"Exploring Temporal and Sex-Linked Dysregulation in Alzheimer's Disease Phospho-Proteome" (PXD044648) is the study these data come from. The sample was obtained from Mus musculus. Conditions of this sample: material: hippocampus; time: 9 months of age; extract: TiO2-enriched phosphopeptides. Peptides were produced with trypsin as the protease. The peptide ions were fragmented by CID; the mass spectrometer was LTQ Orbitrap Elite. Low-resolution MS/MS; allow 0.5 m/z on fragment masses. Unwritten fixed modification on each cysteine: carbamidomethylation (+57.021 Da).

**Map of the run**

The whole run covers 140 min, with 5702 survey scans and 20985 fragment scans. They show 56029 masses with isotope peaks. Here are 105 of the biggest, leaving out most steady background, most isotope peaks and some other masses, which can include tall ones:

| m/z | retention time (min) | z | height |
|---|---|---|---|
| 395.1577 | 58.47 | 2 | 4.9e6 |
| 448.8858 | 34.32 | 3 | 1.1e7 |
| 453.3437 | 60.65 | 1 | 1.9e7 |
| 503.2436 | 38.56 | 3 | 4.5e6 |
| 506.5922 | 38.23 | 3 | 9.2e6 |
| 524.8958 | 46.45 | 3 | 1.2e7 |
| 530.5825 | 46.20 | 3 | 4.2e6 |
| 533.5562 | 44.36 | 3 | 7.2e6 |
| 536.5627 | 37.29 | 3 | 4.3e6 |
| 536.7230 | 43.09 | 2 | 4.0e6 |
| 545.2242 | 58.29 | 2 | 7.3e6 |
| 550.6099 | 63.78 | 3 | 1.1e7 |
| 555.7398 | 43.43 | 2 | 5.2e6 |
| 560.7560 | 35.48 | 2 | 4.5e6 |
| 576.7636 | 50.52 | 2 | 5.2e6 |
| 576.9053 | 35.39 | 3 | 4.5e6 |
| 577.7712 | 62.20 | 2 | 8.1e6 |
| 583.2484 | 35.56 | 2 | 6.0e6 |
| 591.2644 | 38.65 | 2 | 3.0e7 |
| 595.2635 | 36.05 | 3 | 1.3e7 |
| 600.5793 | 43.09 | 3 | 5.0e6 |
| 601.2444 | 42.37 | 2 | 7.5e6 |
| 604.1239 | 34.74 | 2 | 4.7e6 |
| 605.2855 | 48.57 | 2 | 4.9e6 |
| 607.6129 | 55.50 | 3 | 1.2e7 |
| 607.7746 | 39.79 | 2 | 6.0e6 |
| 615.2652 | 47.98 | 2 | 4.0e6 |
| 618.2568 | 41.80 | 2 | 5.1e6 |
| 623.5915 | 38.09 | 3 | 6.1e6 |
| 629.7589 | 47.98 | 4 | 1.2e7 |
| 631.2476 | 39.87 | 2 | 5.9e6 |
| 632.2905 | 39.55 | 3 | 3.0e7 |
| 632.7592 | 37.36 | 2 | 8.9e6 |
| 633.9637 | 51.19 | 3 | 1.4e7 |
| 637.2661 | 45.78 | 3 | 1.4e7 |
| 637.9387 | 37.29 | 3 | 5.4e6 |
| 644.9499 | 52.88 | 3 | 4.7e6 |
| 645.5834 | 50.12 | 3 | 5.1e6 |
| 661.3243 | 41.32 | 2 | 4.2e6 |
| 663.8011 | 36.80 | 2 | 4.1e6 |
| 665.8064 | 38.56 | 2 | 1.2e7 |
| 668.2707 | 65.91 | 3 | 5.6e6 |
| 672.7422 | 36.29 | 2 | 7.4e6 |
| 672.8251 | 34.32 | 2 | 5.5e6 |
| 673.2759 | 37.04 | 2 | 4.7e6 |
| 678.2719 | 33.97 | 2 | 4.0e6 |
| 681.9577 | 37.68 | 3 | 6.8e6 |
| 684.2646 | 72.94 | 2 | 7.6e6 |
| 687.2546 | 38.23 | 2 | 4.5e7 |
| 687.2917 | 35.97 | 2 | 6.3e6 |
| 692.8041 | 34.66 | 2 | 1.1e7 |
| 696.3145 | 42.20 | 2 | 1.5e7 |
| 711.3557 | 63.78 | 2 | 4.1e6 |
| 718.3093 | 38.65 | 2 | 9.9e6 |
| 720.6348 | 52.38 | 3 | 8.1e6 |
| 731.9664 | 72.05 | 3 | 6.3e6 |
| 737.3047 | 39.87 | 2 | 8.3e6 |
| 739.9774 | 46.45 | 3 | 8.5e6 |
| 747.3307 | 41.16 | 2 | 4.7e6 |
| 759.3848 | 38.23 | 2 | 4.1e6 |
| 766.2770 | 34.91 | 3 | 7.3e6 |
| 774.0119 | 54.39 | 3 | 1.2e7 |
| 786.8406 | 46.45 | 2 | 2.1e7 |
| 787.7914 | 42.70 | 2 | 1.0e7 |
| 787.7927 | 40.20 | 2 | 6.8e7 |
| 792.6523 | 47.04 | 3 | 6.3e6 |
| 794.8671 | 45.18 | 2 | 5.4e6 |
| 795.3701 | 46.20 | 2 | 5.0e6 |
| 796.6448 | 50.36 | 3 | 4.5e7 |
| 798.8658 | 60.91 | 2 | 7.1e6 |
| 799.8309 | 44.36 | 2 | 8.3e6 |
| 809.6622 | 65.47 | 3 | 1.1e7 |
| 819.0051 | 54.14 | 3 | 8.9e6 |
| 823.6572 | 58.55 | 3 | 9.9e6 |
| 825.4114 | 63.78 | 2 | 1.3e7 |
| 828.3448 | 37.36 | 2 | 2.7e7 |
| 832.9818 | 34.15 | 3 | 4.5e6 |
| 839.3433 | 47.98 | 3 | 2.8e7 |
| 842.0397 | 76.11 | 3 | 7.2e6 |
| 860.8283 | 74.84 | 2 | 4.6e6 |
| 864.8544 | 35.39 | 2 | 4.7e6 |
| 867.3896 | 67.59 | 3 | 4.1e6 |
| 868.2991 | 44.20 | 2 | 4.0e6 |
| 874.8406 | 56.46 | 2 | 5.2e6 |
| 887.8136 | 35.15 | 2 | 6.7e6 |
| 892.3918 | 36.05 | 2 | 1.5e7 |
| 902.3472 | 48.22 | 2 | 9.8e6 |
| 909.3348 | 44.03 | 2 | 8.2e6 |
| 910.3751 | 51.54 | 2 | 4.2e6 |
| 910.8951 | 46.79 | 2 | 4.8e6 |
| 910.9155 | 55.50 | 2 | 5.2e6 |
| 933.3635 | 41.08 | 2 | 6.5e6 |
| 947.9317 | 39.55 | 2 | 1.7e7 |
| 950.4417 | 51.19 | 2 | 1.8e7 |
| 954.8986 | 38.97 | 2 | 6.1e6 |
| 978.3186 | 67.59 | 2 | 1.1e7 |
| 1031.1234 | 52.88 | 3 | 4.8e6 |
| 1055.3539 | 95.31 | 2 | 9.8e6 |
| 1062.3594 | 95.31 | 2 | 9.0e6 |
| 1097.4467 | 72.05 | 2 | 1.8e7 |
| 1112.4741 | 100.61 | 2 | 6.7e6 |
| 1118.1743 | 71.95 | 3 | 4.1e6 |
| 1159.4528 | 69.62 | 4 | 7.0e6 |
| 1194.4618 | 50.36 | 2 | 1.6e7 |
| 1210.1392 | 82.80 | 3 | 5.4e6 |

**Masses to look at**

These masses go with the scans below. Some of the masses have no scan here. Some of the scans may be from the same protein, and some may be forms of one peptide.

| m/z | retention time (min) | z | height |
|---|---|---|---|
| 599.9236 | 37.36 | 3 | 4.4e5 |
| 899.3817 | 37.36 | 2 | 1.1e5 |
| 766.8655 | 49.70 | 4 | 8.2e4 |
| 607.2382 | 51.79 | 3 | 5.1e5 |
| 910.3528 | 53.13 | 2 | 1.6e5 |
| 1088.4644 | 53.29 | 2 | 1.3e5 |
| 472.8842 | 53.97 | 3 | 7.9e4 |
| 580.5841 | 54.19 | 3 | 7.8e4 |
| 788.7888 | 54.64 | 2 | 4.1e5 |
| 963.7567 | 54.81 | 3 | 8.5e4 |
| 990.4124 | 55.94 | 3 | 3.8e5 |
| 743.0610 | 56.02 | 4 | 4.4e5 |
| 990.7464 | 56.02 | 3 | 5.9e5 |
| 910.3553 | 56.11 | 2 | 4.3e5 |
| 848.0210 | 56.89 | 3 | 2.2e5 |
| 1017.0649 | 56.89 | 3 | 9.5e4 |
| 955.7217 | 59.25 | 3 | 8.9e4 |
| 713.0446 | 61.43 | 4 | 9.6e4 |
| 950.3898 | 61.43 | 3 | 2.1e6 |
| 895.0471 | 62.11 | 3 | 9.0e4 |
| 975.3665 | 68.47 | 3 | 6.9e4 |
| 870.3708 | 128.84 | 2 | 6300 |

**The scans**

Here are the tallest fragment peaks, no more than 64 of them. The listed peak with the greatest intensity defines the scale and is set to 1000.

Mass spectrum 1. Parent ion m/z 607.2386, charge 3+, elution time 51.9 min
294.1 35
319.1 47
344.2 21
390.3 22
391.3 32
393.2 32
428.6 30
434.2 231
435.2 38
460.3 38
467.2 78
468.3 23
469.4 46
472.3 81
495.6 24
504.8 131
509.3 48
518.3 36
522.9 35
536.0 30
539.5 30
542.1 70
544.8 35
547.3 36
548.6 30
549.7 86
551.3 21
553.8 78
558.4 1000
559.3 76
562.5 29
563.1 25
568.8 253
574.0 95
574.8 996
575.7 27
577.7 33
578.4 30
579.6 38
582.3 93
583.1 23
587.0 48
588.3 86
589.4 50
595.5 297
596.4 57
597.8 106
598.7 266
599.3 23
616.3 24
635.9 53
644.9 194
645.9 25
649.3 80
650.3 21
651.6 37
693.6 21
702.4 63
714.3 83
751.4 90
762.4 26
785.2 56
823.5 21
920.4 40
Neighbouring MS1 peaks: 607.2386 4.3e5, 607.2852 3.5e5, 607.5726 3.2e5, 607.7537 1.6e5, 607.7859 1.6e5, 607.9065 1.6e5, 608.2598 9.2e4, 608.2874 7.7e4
Peak identities: 319.1 (y3), 390.3 (b7-H3PO4²⁺), 434.2 (y4), 435.2 (y4 M+1), 469.4 (b9-H3PO4²⁺), 472.3 (y9²⁺), 504.8 (b10-H3PO4²⁺), 547.3 (y5), 574.8 (precursor-H3PO4³⁺), 588.3 (b11-H3PO4²⁺), 616.3 (y6-H3PO4), 644.9 (b12-H3PO4²⁺), 702.4 (b13-H3PO4²⁺), 714.3 (y6), 751.4 (b13²⁺), 785.2 (y7)
Best match: S[+79.9663]RTASLT[+79.9663]SAAS[+79.9663]IDGSR
Confidence in the match: outside chance
Next best: S[+79.9663]RTAS[+79.9663]LTSAAS[+79.9663]IDGSR - outside chance; SRT[+79.9663]ASLT[+79.9663]SAAS[+79.9663]IDGSR - outside chance; SRT[+79.9663]AS[+79.9663]LTSAAS[+79.9663]IDGSR - outside chance
Source protein: Protein NDRG2 (Ndrg2, Q9QYG0), if the peptide is right

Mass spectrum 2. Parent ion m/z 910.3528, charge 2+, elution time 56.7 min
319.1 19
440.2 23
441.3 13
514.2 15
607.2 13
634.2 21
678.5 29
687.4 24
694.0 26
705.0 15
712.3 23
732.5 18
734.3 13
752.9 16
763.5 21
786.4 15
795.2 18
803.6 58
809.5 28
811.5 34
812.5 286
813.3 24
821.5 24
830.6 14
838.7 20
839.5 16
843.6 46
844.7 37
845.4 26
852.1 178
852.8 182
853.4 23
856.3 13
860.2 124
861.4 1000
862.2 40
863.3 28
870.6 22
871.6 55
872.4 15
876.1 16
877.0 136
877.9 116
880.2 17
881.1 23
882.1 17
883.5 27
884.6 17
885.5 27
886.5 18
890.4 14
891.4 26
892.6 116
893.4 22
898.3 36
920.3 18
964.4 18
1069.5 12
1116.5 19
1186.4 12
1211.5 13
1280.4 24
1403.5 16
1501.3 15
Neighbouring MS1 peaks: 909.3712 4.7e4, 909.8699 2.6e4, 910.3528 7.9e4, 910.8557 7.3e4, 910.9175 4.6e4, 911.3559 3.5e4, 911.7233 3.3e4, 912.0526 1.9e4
Peak identities: none
Best match: unknown

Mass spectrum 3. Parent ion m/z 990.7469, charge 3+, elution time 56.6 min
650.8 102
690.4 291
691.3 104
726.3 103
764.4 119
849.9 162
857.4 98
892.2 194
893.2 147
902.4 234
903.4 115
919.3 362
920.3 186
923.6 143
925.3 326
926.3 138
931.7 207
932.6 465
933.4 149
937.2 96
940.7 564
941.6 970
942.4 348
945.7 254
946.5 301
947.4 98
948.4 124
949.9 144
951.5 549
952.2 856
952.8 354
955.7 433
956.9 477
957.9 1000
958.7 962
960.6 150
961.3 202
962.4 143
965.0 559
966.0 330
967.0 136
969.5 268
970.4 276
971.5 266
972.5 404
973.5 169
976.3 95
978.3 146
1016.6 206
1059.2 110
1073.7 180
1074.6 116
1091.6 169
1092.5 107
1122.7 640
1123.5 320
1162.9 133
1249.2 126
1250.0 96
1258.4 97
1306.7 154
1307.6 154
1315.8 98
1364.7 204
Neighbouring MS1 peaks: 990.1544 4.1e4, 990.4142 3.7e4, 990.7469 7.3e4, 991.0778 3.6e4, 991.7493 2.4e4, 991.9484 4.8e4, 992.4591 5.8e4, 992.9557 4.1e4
Peak identities: 690.4 (y6), 691.3 (y6 M+1), 726.3 (b6), 857.4 (y7), 932.6 (b25³⁺), 951.5 (b18-H3PO4²⁺), 952.8 (y25³⁺), 957.9 (precursor-H3PO4³⁺), 970.4 (y8), 1016.6 (y18²⁺), 1073.7 (y20-H3PO4²⁺ or y19²⁺), 1091.6 (b20-H3PO4²⁺), 1122.7 (y20²⁺), 1315.8 (y24-H3PO4²⁺), 1364.7 (y24²⁺)
Best match: LQDS[+79.9663]SDPDTGSEEEVSSRLS[+79.9663]PPHSPR as its M+1 isotope
Confidence in the match: uncertain
Next best: LQDSS[+79.9663]DPDTGSEEEVSSRLS[+79.9663]PPHSPR as its M+1 isotope - outside chance; LQDS[+79.9663]SDPDTGSEEEVSSRLSPPHS[+79.9663]PR as its M+1 isotope - outside chance
Source protein: Rho guanine nucleotide exchange factor 2 (Arhgef2, Q60875), if the peptide is right

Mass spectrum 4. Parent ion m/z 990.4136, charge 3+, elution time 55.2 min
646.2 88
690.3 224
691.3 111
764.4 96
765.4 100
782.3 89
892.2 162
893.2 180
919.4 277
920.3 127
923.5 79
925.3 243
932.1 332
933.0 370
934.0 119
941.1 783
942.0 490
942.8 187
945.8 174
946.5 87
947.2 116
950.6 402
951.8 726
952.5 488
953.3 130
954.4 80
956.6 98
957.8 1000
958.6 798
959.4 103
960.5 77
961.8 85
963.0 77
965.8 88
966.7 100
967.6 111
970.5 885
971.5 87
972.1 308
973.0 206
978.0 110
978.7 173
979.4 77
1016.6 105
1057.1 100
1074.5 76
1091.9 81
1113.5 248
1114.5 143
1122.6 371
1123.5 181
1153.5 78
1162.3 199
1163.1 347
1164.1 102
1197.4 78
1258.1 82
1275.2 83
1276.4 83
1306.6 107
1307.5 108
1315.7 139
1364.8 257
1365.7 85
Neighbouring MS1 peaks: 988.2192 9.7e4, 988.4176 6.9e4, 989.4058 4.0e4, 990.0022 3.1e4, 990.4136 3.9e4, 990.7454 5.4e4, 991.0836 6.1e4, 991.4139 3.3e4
Peak identities: 690.3 (y6), 691.3 (y6 M+1), 951.8 (b18-H3PO4²⁺), 957.8 (precursor-H3PO4³⁺), 965.8 (y17²⁺), 967.6 (y18-H3PO4²⁺), 970.5 (y8), 971.5 (y8 M+1), 1016.6 (y18²⁺), 1057.1 (b19²⁺), 1122.6 (y20²⁺), 1258.1 (y23-H3PO4²⁺), 1307.5 (y23²⁺), 1315.7 (y24-H3PO4²⁺), 1364.8 (y24²⁺)
Best match: LQDS[+79.9663]SDPDTGSEEEVSSRLS[+79.9663]PPHSPR
Confidence in the match: outside chance
Next best: LQDSS[+79.9663]DPDTGSEEEVSSRLS[+79.9663]PPHSPR - outside chance; LQDSSDPDTGSEEEVSSRLS[+79.9663]PPHS[+79.9663]PR - outside chance; LQDS[+79.9663]SDPDTGSEEEVSSRLSPPHS[+79.9663]PR - outside chance
Source protein: Rho guanine nucleotide exchange factor 2 (Arhgef2, Q60875), if the peptide is right

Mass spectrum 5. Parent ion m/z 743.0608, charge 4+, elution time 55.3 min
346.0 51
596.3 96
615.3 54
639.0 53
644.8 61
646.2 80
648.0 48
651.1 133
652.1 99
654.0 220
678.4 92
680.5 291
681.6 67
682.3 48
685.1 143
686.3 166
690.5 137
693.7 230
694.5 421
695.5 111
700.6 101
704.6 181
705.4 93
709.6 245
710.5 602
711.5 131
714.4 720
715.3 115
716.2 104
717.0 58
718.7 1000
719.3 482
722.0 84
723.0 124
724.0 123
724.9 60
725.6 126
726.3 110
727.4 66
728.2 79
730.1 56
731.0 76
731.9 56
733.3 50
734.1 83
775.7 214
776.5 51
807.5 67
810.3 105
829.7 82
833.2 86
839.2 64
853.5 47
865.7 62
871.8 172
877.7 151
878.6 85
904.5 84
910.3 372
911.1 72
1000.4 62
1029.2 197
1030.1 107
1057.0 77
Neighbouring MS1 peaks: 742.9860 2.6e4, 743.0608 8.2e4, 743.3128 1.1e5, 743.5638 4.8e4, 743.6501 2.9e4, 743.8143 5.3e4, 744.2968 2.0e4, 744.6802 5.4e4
Peak identities: 690.5 (y6), 700.6 (y12²⁺), 718.7 (precursor-H3PO4⁴⁺), 871.8 (y23³⁺), 910.3 (y24³⁺), 1000.4 (b18²⁺), 1057.0 (b19²⁺)
Best match: LQDS[+79.9663]SDPDTGSEEEVSSRLS[+79.9663]PPHSPR
Confidence in the match: outside chance
Next best: LQDSS[+79.9663]DPDTGSEEEVSSRLS[+79.9663]PPHSPR - outside chance; LQDSSDPDT[+79.9663]GSEEEVSSRLS[+79.9663]PPHSPR - outside chance; LQDSSDPDTGS[+79.9663]EEEVSSRLS[+79.9663]PPHSPR - outside chance
Source protein: Rho guanine nucleotide exchange factor 2 (Arhgef2, Q60875), if the peptide is right

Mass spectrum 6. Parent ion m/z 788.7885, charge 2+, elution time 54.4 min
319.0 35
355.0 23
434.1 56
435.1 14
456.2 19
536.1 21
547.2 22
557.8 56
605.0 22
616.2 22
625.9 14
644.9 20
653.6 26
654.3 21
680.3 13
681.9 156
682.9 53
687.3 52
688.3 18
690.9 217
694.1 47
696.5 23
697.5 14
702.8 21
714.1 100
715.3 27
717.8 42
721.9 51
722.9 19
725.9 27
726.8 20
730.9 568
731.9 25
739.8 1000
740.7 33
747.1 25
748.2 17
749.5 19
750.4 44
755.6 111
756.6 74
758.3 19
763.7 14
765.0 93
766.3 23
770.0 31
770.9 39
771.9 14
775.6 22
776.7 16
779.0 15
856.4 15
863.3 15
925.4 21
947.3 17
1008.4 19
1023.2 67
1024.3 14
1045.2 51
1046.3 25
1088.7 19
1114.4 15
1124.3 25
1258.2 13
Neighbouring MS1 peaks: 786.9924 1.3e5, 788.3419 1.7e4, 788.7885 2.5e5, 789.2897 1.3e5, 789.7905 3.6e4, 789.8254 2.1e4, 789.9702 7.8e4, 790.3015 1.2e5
Peak identities: 319.0 (y3), 355.0 (b4-H3PO4), 434.1 (y4), 456.2 (b5-H3PO4), 536.1 (b5-H2O), 547.2 (y5), 616.2 (y6-H3PO4), 687.3 (y7-H3PO4), 688.3 (y7-H3PO4 M+1), 694.1 (b7-H3PO4), 714.1 (y6), 715.3 (y6 M+1), 739.8 (precursor-H3PO4²⁺), 758.3 (y8-H3PO4), 765.0 (b8-H3PO4), 925.4 (y9-H3PO4), 1023.2 (y9), 1024.3 (y9 M+1), 1045.2 (b10-H3PO4), 1046.3 (b10-H3PO4 M+1), 1124.3 (y10)
Best match: TAS[+79.9663]LTS[+79.9663]AAS[+79.9663]IDGSR
Confidence in the match: probable
Next best: T[+79.9663]ASLTS[+79.9663]AAS[+79.9663]IDGSR - outside chance
Source protein: Protein NDRG2 (Ndrg2, Q9QYG0)

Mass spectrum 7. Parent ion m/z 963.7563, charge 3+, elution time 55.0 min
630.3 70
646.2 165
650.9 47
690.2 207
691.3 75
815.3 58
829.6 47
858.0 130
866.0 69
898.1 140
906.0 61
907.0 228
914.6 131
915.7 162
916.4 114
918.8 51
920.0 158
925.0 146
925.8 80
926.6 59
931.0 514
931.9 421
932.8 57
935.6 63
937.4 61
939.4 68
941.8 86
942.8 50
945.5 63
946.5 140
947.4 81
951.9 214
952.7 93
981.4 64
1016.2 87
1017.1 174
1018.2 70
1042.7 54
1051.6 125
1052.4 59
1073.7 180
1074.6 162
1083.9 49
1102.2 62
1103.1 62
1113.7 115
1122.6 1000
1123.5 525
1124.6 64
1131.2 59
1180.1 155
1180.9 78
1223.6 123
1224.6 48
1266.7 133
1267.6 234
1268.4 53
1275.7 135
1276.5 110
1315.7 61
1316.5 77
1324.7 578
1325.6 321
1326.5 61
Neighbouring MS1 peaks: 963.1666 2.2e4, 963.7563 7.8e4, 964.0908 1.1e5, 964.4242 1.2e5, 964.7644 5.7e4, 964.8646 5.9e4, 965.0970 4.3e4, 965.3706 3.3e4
Peak identities: 646.2 (b6), 690.2 (y6), 691.3 (y6 M+1), 931.0 (precursor-H3PO4³⁺), 937.4 (y16²⁺), 1016.2 (b10 or y18²⁺), 1017.1 (b19²⁺), 1051.6 (b20-H3PO4²⁺), 1073.7 (y20-H3PO4²⁺ or y19²⁺), 1122.6 (y20²⁺), 1180.1 (y21²⁺), 1223.6 (y22²⁺), 1275.7 (y24-H3PO4²⁺), 1324.7 (y24²⁺)
Best match: LQDSSDPDTGSEEEVSSRLS[+79.9663]PPHSPR
Confidence in the match: favoured
Next best: LQDSSDPDTGSEEEVSS[+79.9663]RLSPPHSPR - outside chance; LQDSSDPDTGSEEEVS[+79.9663]SRLSPPHSPR - outside chance; LQDSSDPDTGSEEEVSSRLSPPHS[+79.9663]PR - outside chance
Source protein: Rho guanine nucleotide exchange factor 2 (Arhgef2, Q60875)

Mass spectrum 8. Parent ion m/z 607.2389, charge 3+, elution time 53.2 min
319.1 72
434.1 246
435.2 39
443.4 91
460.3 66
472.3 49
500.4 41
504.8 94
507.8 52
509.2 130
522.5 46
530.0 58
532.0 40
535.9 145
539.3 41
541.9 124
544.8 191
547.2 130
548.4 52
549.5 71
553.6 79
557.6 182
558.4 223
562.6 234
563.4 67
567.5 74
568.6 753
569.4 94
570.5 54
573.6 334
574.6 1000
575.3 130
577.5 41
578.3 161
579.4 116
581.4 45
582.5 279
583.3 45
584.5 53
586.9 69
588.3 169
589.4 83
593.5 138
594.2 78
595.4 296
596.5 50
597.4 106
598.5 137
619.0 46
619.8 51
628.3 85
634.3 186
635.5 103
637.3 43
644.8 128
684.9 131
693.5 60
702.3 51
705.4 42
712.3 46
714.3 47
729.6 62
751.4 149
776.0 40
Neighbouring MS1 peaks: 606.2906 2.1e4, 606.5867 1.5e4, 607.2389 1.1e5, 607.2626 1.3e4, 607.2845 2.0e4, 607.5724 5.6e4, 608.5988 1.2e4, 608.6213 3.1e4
Peak identities: 319.1 (y3), 434.1 (y4), 435.2 (y4 M+1), 509.2 (b9-H3PO4²⁺), 544.8 (b10-H3PO4²⁺), 547.2 (y5), 548.4 (y5 M+1), 558.4 (b9²⁺), 562.6 (y10²⁺), 574.6 (precursor-H3PO4³⁺), 588.3 (b11-H3PO4²⁺), 593.5 (b10²⁺), 628.3 (b11-H2O²⁺), 634.3 (y6), 644.8 (b12-H3PO4²⁺), 684.9 (b12-H2O²⁺), 702.3 (b13-H3PO4²⁺), 705.4 (y7), 751.4 (b13²⁺)
Best match: S[+79.9663]RTASLT[+79.9663]S[+79.9663]AASIDGSR
Confidence in the match: uncertain
Next best: SRT[+79.9663]ASLT[+79.9663]S[+79.9663]AASIDGSR - outside chance; SRTAS[+79.9663]LT[+79.9663]S[+79.9663]AASIDGSR - outside chance; S[+79.9663]RTAS[+79.9663]LTS[+79.9663]AASIDGSR - outside chance
Source protein: Protein NDRG2 (Ndrg2, Q9QYG0), if the peptide is right

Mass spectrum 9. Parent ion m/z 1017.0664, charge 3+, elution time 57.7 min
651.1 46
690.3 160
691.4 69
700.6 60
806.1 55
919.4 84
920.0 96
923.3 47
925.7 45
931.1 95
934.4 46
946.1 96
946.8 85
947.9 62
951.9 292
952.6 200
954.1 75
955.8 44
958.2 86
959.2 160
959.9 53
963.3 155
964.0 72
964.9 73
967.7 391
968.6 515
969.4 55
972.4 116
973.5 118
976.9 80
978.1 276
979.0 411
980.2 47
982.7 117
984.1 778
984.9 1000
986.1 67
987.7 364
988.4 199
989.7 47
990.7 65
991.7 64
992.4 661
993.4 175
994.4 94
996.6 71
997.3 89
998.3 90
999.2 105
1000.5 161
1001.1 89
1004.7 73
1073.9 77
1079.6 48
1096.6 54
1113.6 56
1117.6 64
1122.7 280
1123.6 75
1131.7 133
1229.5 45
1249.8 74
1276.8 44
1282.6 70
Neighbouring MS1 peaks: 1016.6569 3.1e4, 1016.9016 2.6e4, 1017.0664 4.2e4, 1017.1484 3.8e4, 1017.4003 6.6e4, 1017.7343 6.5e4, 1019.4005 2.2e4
Peak identities: none
Best match: unassigned

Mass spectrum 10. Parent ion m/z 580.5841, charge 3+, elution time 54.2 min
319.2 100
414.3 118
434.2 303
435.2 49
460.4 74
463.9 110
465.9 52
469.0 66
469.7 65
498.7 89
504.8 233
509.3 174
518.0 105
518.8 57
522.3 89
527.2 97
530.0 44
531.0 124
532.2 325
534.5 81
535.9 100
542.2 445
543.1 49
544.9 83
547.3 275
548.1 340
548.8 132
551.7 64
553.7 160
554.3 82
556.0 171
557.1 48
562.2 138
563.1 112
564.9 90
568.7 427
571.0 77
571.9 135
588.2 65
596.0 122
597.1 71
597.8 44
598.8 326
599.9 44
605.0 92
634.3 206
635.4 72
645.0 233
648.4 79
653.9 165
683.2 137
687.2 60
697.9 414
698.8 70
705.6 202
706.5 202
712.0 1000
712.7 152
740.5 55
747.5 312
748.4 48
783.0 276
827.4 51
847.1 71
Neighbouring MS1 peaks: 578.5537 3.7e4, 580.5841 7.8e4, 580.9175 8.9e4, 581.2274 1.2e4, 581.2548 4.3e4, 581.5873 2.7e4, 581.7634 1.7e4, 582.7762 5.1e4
Peak identities: 319.2 (y3), 434.2 (y4), 435.2 (y4 M+1), 504.8 (b10-H3PO4²⁺), 509.3 (b9-H2O²⁺), 544.9 (b10-H2O²⁺), 547.3 (y5), 548.1 (precursor-H3PO4³⁺), 553.7 (b10²⁺), 605.0 (b12-H3PO4²⁺), 634.3 (y6), 635.4 (y6 M+1), 645.0 (b12-H2O²⁺), 653.9 (b12²⁺ or y12-H2O²⁺)
Best match: SRTAS[+79.9663]LTS[+79.9663]AASIDGSR
Confidence in the match: outside chance
Next best: S[+79.9663]RTASLTS[+79.9663]AASIDGSR - outside chance; S[+79.9663]RTAS[+79.9663]LTSAASIDGSR - outside chance; S[+79.9663]RTASLT[+79.9663]SAASIDGSR - outside chance
Source protein: Protein NDRG2 (Ndrg2, Q9QYG0), if the peptide is right

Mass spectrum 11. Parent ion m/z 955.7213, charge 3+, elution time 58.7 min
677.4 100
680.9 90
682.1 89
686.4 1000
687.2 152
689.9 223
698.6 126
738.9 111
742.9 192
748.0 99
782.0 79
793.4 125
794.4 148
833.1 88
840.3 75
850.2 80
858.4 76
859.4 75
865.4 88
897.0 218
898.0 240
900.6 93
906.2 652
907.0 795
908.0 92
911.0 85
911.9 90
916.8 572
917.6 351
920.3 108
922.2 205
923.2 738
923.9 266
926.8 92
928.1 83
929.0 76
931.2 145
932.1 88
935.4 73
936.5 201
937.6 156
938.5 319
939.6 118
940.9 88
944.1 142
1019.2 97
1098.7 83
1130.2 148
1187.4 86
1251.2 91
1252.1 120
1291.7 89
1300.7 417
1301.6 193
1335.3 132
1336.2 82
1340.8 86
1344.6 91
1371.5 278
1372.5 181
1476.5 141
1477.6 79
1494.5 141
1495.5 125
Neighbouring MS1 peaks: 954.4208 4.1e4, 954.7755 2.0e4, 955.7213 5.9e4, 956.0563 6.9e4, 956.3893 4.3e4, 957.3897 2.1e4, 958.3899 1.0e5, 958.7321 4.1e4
Peak identities: 686.4 (y13²⁺), 742.9 (y14²⁺), 748.0 (b13²⁺), 793.4 (y15²⁺), 840.3 (b15²⁺), 865.4 (y17²⁺), 916.8 (b17²⁺), 920.3 (b7), 923.2 (precursor-H3PO4³⁺), 936.5 (y8), 1130.2 (y10), 1187.4 (y11), 1251.2 (b23²⁺), 1291.7 (b24-H2O²⁺), 1300.7 (b24²⁺), 1340.8 (y25-H3PO4²⁺), 1371.5 (y13), 1372.5 (y13 M+1), 1494.5 (b13), 1495.5 (b13 M+1)
Best match: SRTLS[+79.9663]QS[+79.9663]SESGTLPSGPPGHTM[+15.9949]EVSC
Confidence in the match: outside chance
Next best: SRTLS[+79.9663]QSS[+79.9663]ESGTLPSGPPGHTM[+15.9949]EVSC - outside chance; S[+79.9663]RTLS[+79.9663]QSSESGTLPSGPPGHTM[+15.9949]EVSC - outside chance; SRTLSQS[+79.9663]S[+79.9663]ESGTLPSGPPGHTM[+15.9949]EVSC - outside chance
Source protein: Protein NDRG2 (Ndrg2, Q9QYG0), if the peptide is right

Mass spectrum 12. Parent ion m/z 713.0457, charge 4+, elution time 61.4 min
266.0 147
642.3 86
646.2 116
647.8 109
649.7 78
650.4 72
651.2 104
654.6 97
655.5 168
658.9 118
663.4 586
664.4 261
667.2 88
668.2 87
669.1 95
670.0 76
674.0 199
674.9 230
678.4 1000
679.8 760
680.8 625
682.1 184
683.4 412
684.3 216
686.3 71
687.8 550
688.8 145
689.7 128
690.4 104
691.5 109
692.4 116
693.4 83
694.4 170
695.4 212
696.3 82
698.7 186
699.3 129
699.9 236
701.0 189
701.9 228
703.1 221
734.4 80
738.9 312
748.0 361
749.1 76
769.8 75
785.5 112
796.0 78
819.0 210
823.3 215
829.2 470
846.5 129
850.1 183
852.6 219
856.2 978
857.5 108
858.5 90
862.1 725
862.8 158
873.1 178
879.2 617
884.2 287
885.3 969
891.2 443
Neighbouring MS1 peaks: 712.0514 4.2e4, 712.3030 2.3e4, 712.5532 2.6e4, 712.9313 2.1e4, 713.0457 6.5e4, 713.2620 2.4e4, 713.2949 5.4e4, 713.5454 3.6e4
Peak identities: 266.0 (y2), 642.3 (b12-H3PO4²⁺), 678.4 (y13²⁺), 691.5 (b12²⁺), 738.9 (b13-H2O²⁺), 748.0 (b13²⁺), 785.5 (y15²⁺), 829.2 (b23³⁺ or b8-H3PO4), 862.1 (b24³⁺), 891.2 (b25³⁺)
Best match: SRTLS[+79.9663]QSSES[+79.9663]GTLPSGPPGHTMEVSC
Confidence in the match: outside chance
Next best: SRTLSQS[+79.9663]SES[+79.9663]GTLPSGPPGHTMEVSC - outside chance; S[+79.9663]RTLSQSSES[+79.9663]GTLPSGPPGHTMEVSC - outside chance; SRTLS[+79.9663]QSS[+79.9663]ESGTLPSGPPGHTMEVSC - outside chance
Source protein: Protein NDRG2 (Ndrg2, Q9QYG0), if the peptide is right

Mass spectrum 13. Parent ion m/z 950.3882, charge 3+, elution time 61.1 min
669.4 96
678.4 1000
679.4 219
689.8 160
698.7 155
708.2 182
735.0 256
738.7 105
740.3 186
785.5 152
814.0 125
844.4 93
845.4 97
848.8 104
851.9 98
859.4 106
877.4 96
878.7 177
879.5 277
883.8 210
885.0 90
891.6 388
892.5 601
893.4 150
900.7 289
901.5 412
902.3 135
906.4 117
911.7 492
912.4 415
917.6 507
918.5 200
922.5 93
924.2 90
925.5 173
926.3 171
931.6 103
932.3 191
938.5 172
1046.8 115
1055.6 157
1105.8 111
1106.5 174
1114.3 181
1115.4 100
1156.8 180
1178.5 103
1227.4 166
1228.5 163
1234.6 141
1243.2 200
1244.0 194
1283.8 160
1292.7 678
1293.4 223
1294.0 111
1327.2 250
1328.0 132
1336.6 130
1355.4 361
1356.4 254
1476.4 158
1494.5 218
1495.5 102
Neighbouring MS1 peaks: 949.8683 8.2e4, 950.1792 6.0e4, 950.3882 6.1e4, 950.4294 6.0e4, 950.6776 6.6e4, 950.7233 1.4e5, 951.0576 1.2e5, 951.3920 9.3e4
Peak identities: 678.4 (y13²⁺), 698.7 (b13-H3PO4²⁺), 735.0 (y14²⁺), 785.5 (y15²⁺), 814.0 (y16²⁺), 917.6 (precursor-H3PO4³⁺), 1114.3 (y10), 1115.4 (y10 M+1), 1178.5 (b22²⁺), 1243.2 (b23²⁺), 1292.7 (b24²⁺), 1355.4 (y13), 1356.4 (y13 M+1), 1494.5 (b13), 1495.5 (b13 M+1)
Best match: SRTLS[+79.9663]QSS[+79.9663]ESGTLPSGPPGHTMEVSC
Confidence in the match: outside chance
Next best: SRTLSQS[+79.9663]S[+79.9663]ESGTLPSGPPGHTMEVSC - outside chance; SRTLS[+79.9663]QS[+79.9663]SESGTLPSGPPGHTMEVSC - outside chance; SRTLS[+79.9663]QSSES[+79.9663]GTLPSGPPGHTMEVSC - outside chance
Source protein: Protein NDRG2 (Ndrg2, Q9QYG0), if the peptide is right

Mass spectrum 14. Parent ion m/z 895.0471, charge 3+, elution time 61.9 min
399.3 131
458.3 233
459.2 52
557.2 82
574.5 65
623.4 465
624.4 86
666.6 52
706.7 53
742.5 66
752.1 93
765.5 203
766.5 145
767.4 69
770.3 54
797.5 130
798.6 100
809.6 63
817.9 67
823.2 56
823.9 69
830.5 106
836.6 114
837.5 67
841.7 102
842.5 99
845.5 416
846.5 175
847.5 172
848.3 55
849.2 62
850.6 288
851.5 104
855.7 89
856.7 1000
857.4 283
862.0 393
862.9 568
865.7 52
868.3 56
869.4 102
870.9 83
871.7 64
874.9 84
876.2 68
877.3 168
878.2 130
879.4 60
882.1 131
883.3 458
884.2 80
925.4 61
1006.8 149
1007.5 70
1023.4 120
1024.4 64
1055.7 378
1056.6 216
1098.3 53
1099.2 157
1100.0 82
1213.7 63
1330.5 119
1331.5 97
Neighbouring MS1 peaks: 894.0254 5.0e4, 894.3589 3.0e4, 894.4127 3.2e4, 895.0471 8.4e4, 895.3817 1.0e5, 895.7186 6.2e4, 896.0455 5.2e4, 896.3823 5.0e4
Peak identities: 399.3 (y6²⁺), 557.2 (b5-NH3), 623.4 (y10²⁺), 706.7 (y11²⁺), 742.5 (y12²⁺), 797.5 (y6), 809.6 (y21³⁺), 862.0 (precursor-H3PO4³⁺), 882.1 (y15-H2O²⁺), 1006.8 (y17²⁺ or y18-H3PO4²⁺), 1055.7 (y18²⁺), 1099.2 (y19²⁺), 1213.7 (y21²⁺)
Best match: QETQSPTMSPLAS[+79.9663]PPSS[+79.9663]PPHYQR
Confidence in the match: uncertain
Next best: QETQSPTMSPLAS[+79.9663]PPS[+79.9663]SPPHYQR - outside chance; QETQSPTMS[+79.9663]PLASPPSS[+79.9663]PPHYQR - outside chance
Source protein: RalBP1-associated Eps domain-containing protein 2 (Reps2, Q80XA6)

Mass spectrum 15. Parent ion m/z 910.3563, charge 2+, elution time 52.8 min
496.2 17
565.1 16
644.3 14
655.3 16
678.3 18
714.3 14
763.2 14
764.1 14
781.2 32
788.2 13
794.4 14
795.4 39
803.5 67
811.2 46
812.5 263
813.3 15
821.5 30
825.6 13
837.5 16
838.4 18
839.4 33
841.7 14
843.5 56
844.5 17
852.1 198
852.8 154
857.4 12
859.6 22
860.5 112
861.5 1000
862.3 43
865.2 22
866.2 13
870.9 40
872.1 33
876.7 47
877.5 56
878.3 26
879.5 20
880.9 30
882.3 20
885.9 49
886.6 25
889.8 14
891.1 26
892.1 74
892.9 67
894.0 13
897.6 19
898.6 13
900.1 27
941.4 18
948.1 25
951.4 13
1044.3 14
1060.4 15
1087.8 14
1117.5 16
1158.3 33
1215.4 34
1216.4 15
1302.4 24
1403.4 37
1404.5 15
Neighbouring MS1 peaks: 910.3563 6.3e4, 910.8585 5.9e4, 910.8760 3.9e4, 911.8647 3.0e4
Peak identities: 565.1 (b5-H3PO4), 678.3 (b6-H3PO4), 839.4 (y8-NH3), 860.5 (b7-NH3), 861.5 (precursor-H3PO4²⁺), 1403.4 (b13-H3PO4), 1404.5 (b13-H3PO4 M+1)
Best match: S[+79.9663]RTAS[+79.9663]LTSAAS[+79.9663]IDGSR
Confidence in the match: outside chance
Next best: S[+79.9663]RTAS[+79.9663]LTSAASIDGS[+79.9663]R - outside chance; SRT[+79.9663]AS[+79.9663]LTSAAS[+79.9663]IDGSR - outside chance; S[+79.9663]RT[+79.9663]ASLTSAAS[+79.9663]IDGSR - outside chance
Source protein: Protein NDRG2 (Ndrg2, Q9QYG0), if the peptide is right

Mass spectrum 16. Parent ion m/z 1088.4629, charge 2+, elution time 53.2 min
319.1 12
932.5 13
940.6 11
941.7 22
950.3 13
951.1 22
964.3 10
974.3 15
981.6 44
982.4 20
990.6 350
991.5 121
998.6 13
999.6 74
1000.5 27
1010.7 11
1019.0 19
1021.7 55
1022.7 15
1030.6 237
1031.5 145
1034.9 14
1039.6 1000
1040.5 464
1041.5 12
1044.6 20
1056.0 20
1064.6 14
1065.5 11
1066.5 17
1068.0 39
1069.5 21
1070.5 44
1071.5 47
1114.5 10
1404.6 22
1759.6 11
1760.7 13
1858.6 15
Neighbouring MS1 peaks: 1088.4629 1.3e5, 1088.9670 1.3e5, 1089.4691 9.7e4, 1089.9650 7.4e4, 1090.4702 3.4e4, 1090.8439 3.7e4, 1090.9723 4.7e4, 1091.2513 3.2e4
Peak identities: none
Best match: no confident match

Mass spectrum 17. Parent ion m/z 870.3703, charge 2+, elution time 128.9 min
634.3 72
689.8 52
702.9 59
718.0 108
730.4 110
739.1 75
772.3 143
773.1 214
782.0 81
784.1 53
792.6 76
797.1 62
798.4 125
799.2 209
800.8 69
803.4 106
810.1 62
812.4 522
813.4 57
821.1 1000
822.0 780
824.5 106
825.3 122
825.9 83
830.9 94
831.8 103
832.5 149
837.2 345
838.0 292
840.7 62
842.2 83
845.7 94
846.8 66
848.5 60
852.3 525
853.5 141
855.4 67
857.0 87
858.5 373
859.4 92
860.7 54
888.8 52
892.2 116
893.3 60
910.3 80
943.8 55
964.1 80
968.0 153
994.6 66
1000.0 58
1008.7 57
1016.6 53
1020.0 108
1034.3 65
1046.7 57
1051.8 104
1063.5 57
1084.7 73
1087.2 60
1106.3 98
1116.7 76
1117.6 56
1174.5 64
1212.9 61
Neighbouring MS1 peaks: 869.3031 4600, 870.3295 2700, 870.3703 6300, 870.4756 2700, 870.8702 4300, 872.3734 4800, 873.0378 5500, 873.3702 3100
Peak identities: 634.3 (y6), 821.1 (precursor-H3PO4²⁺), 1106.3 (b10)
Best match: S[+79.9663]RTASLTS[+79.9663]AASIDGSR
Confidence in the match: outside chance
Next best: SRTAS[+79.9663]LTS[+79.9663]AASIDGSR - outside chance
Source protein: Protein NDRG2 (Ndrg2, Q9QYG0), if the peptide is right

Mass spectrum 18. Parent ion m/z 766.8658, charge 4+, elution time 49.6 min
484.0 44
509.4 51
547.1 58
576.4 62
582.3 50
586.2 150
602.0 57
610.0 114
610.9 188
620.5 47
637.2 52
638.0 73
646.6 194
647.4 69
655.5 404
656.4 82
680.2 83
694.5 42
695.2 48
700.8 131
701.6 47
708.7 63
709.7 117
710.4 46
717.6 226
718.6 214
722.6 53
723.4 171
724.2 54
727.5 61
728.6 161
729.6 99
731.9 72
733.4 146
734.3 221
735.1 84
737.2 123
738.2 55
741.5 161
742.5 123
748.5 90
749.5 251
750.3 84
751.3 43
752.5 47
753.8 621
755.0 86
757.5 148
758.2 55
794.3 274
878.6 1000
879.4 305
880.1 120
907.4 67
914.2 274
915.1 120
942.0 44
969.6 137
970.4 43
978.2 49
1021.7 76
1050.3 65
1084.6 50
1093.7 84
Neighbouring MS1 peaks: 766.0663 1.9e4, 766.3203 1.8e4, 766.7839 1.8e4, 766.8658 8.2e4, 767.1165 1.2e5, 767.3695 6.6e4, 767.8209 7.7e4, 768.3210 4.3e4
Peak identities: 509.4 (y5), 586.2 (y17³⁺), 655.5 (b13²⁺), 680.2 (b6), 733.4 (b7-H2O), 734.3 (b7-NH3), 878.6 (y17²⁺), 914.2 (y18²⁺), 978.2 (y19²⁺), 1021.7 (y20²⁺), 1050.3 (y21²⁺), 1093.7 (y22²⁺ or b22-H2O²⁺)
Best match: EHANIDAQSGSQAPNPSTTISPGKS[+79.9663]PPPAK
Confidence in the match: outside chance
Next best: EHANIDAQSGSQAPNPSTTIS[+79.9663]PGKSPPPAK - outside chance; EHANIDAQSGSQAPNPS[+79.9663]TTISPGKSPPPAK - outside chance; EHANIDAQSGS[+79.9663]QAPNPSTTISPGKSPPPAK - outside chance
Source protein: NAD-dependent protein deacetylase sirtuin-2 (Sirt2, Q8VDQ8), if the peptide is right

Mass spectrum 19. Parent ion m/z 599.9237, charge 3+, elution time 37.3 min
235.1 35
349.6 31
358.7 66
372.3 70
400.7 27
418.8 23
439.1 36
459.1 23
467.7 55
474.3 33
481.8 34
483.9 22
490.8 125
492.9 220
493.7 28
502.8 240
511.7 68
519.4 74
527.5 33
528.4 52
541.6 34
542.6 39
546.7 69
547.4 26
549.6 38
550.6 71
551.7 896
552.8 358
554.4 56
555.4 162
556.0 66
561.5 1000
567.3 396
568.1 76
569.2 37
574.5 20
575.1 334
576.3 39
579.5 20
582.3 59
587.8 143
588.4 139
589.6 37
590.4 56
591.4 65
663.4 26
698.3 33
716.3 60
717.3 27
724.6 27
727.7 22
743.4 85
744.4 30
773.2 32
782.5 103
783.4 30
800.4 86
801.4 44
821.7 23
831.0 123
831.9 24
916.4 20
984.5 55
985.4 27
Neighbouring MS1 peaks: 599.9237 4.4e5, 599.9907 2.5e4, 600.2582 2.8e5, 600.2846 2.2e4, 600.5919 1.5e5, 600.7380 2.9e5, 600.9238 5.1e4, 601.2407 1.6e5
Peak identities: 235.1 (b2), 358.7 (b7-H3PO4²⁺), 400.7 (y8²⁺), 459.1 (b4), 474.3 (y4), 490.8 (b9-H2O²⁺), 492.9 (y10²⁺), 567.3 (precursor-H3PO4³⁺), 716.3 (b7-H3PO4), 717.3 (b7-H3PO4 M+1), 743.4 (y7), 744.4 (y7 M+1), 782.5 (y15²⁺), 800.4 (y8), 801.4 (y8 M+1), 831.0 (y16²⁺), 984.5 (y10), 985.4 (y10 M+1)
Best match: HPSHSTS[+79.9663]PSGPGDEVAR
Confidence in the match: probable
Next best: HPSHS[+79.9663]TSPSGPGDEVAR - outside chance
Source protein: Arfaptin-2 (Arfip2, Q8K221)

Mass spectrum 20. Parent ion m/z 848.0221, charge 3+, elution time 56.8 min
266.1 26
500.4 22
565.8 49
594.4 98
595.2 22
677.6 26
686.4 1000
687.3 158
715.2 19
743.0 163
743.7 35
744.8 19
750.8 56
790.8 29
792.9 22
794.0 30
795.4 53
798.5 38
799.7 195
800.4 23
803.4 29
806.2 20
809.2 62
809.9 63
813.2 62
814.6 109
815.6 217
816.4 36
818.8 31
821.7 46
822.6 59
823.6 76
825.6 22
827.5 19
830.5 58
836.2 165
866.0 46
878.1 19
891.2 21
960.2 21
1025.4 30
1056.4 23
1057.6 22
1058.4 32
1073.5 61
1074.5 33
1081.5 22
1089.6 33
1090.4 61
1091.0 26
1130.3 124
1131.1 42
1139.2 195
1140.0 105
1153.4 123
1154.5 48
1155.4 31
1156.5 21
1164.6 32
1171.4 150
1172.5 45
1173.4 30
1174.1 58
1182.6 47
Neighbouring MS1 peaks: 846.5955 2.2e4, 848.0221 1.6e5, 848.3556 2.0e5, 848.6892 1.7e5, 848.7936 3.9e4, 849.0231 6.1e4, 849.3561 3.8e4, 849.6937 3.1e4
Peak identities: 266.1 (y2), 594.4 (y11²⁺), 686.4 (y13²⁺), 715.2 (b7-H3PO4), 743.0 (y14²⁺), 813.2 (b7), 815.6 (precursor-H3PO4³⁺), 1058.4 (b10), 1073.5 (b11-H3PO4), 1074.5 (b11-H3PO4 M+1), 1089.6 (b21²⁺), 1130.3 (y10), 1131.1 (y10 M+1), 1139.2 (b22²⁺), 1153.4 (b11-H2O), 1154.5 (b11-H2O M+1), 1164.6 (y22²⁺), 1171.4 (b11), 1172.5 (b11 M+1), 1182.6 (b23²⁺)
Best match: TLS[+79.9663]QSSESGTLPSGPPGHTM[+15.9949]EVSC
Confidence in the match: uncertain
Next best: TLSQS[+79.9663]SESGTLPSGPPGHTM[+15.9949]EVSC - outside chance; TLSQSS[+79.9663]ESGTLPSGPPGHTM[+15.9949]EVSC - outside chance
Source protein: Protein NDRG2 (Ndrg2, Q9QYG0)

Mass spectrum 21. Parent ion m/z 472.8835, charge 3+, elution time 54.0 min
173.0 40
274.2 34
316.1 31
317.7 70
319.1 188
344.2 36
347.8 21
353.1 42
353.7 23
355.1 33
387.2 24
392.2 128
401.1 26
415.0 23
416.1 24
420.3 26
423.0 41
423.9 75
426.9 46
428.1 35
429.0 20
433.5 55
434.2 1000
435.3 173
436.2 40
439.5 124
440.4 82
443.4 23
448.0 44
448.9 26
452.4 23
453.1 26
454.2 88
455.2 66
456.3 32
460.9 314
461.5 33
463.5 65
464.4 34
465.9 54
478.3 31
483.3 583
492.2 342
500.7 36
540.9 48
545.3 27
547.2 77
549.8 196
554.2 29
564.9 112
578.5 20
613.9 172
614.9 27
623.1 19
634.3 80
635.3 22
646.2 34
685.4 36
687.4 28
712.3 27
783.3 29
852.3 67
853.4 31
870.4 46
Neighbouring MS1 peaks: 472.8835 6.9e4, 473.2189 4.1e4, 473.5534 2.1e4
Against scan 6, this peptide measures about 159.93 Da lighter. Shared peaks include that scan's y3, y4 and y5.
Peak identities: 173.0 (b2), 319.1 (y3), 355.1 (b4-H3PO4), 392.2 (b8²⁺), 416.1 (y4-H2O), 434.2 (y4), 435.3 (y4 M+1), 453.1 (b4), 492.2 (b10²⁺), 500.7 (b11-H3PO4²⁺), 547.2 (y5), 549.8 (b11²⁺), 554.2 (b5), 613.9 (y12-H2O²⁺), 634.3 (y6), 635.3 (y6 M+1), 685.4 (b8-H3PO4), 712.3 (b7), 783.3 (b8), 870.4 (b9)
Best match: TAS[+79.9663]LTSAASIDGSR
Confidence in the match: favoured
Next best: T[+79.9663]ASLTSAASIDGSR - outside chance
Source protein: Protein NDRG2 (Ndrg2, Q9QYG0)

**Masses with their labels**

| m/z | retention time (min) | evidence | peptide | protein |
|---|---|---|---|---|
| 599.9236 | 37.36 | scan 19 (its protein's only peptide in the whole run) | HPSHSTS[+79.9663]PSGPGDEVAR (site uncertain) | Arfip2 (rests on one peptide) |
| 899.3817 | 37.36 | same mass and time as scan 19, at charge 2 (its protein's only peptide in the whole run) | HPSHSTS[+79.9663]PSGPGDEVAR (site uncertain) | Arfip2 (rests on one peptide) |
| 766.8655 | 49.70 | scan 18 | EHANIDAQSGSQAPNPSTTISPGKS[+79.9663]PPPAK (only a guess) | Sirt2, if the peptide is right |
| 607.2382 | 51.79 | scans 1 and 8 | S[+79.9663]RTASLT[+79.9663]S[+79.9663]AASIDGSR (only a guess) | Ndrg2, if the peptide is right |
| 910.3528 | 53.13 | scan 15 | S[+79.9663]RTAS[+79.9663]LTSAAS[+79.9663]IDGSR (only a guess) | Ndrg2, if the peptide is right |
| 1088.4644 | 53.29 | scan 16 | no label | - |
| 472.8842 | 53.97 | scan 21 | TAS[+79.9663]LTSAASIDGSR (site uncertain) | Ndrg2 |
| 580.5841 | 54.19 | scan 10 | SRTAS[+79.9663]LTS[+79.9663]AASIDGSR (only a guess) | Ndrg2, if the peptide is right |
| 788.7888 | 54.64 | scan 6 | TAS[+79.9663]LTS[+79.9663]AAS[+79.9663]IDGSR (site uncertain) | Ndrg2 |
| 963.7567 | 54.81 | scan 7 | LQDSSDPDTGSEEEVSSRLS[+79.9663]PPHSPR (site uncertain) | Arhgef2 |
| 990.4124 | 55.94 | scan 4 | LQDS[+79.9663]SDPDTGSEEEVSSRLS[+79.9663]PPHSPR (only a guess) | Arhgef2, if the peptide is right |
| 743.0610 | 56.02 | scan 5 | LQDS[+79.9663]SDPDTGSEEEVSSRLS[+79.9663]PPHSPR (only a guess) | Arhgef2, if the peptide is right |
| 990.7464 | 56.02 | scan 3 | LQDS[+79.9663]SDPDTGSEEEVSSRLS[+79.9663]PPHSPR as its M+1 isotope (only a guess) | Arhgef2, if the peptide is right |
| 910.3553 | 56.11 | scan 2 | no label | - |
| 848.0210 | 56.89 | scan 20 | TLS[+79.9663]QSSESGTLPSGPPGHTM[+15.9949]EVSC (site uncertain) | Ndrg2 |
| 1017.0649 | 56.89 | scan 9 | no label | - |
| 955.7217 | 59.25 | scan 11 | SRTLS[+79.9663]QS[+79.9663]SESGTLPSGPPGHTM[+15.9949]EVSC (only a guess) | Ndrg2, if the peptide is right |
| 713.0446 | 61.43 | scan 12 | SRTLS[+79.9663]QSSES[+79.9663]GTLPSGPPGHTMEVSC (only a guess) | Ndrg2, if the peptide is right |
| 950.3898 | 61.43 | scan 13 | SRTLS[+79.9663]QSS[+79.9663]ESGTLPSGPPGHTMEVSC (only a guess) | Ndrg2, if the peptide is right |
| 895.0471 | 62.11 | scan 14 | QETQSPTMSPLAS[+79.9663]PPSS[+79.9663]PPHYQR (site uncertain) | Reps2 |
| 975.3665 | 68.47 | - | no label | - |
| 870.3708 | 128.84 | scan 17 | S[+79.9663]RTASLTS[+79.9663]AASIDGSR (only a guess) | Ndrg2, if the peptide is right |

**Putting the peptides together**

- Scans 6, 20 and 21: 2 peptides of Protein NDRG2 (Ndrg2, Q9QYG0). These scans cover residues 330-343 and 348-371 of its 371 residues. Scans 1, 8, 10, 11, 12, 13, 15 and 17 may belong here too.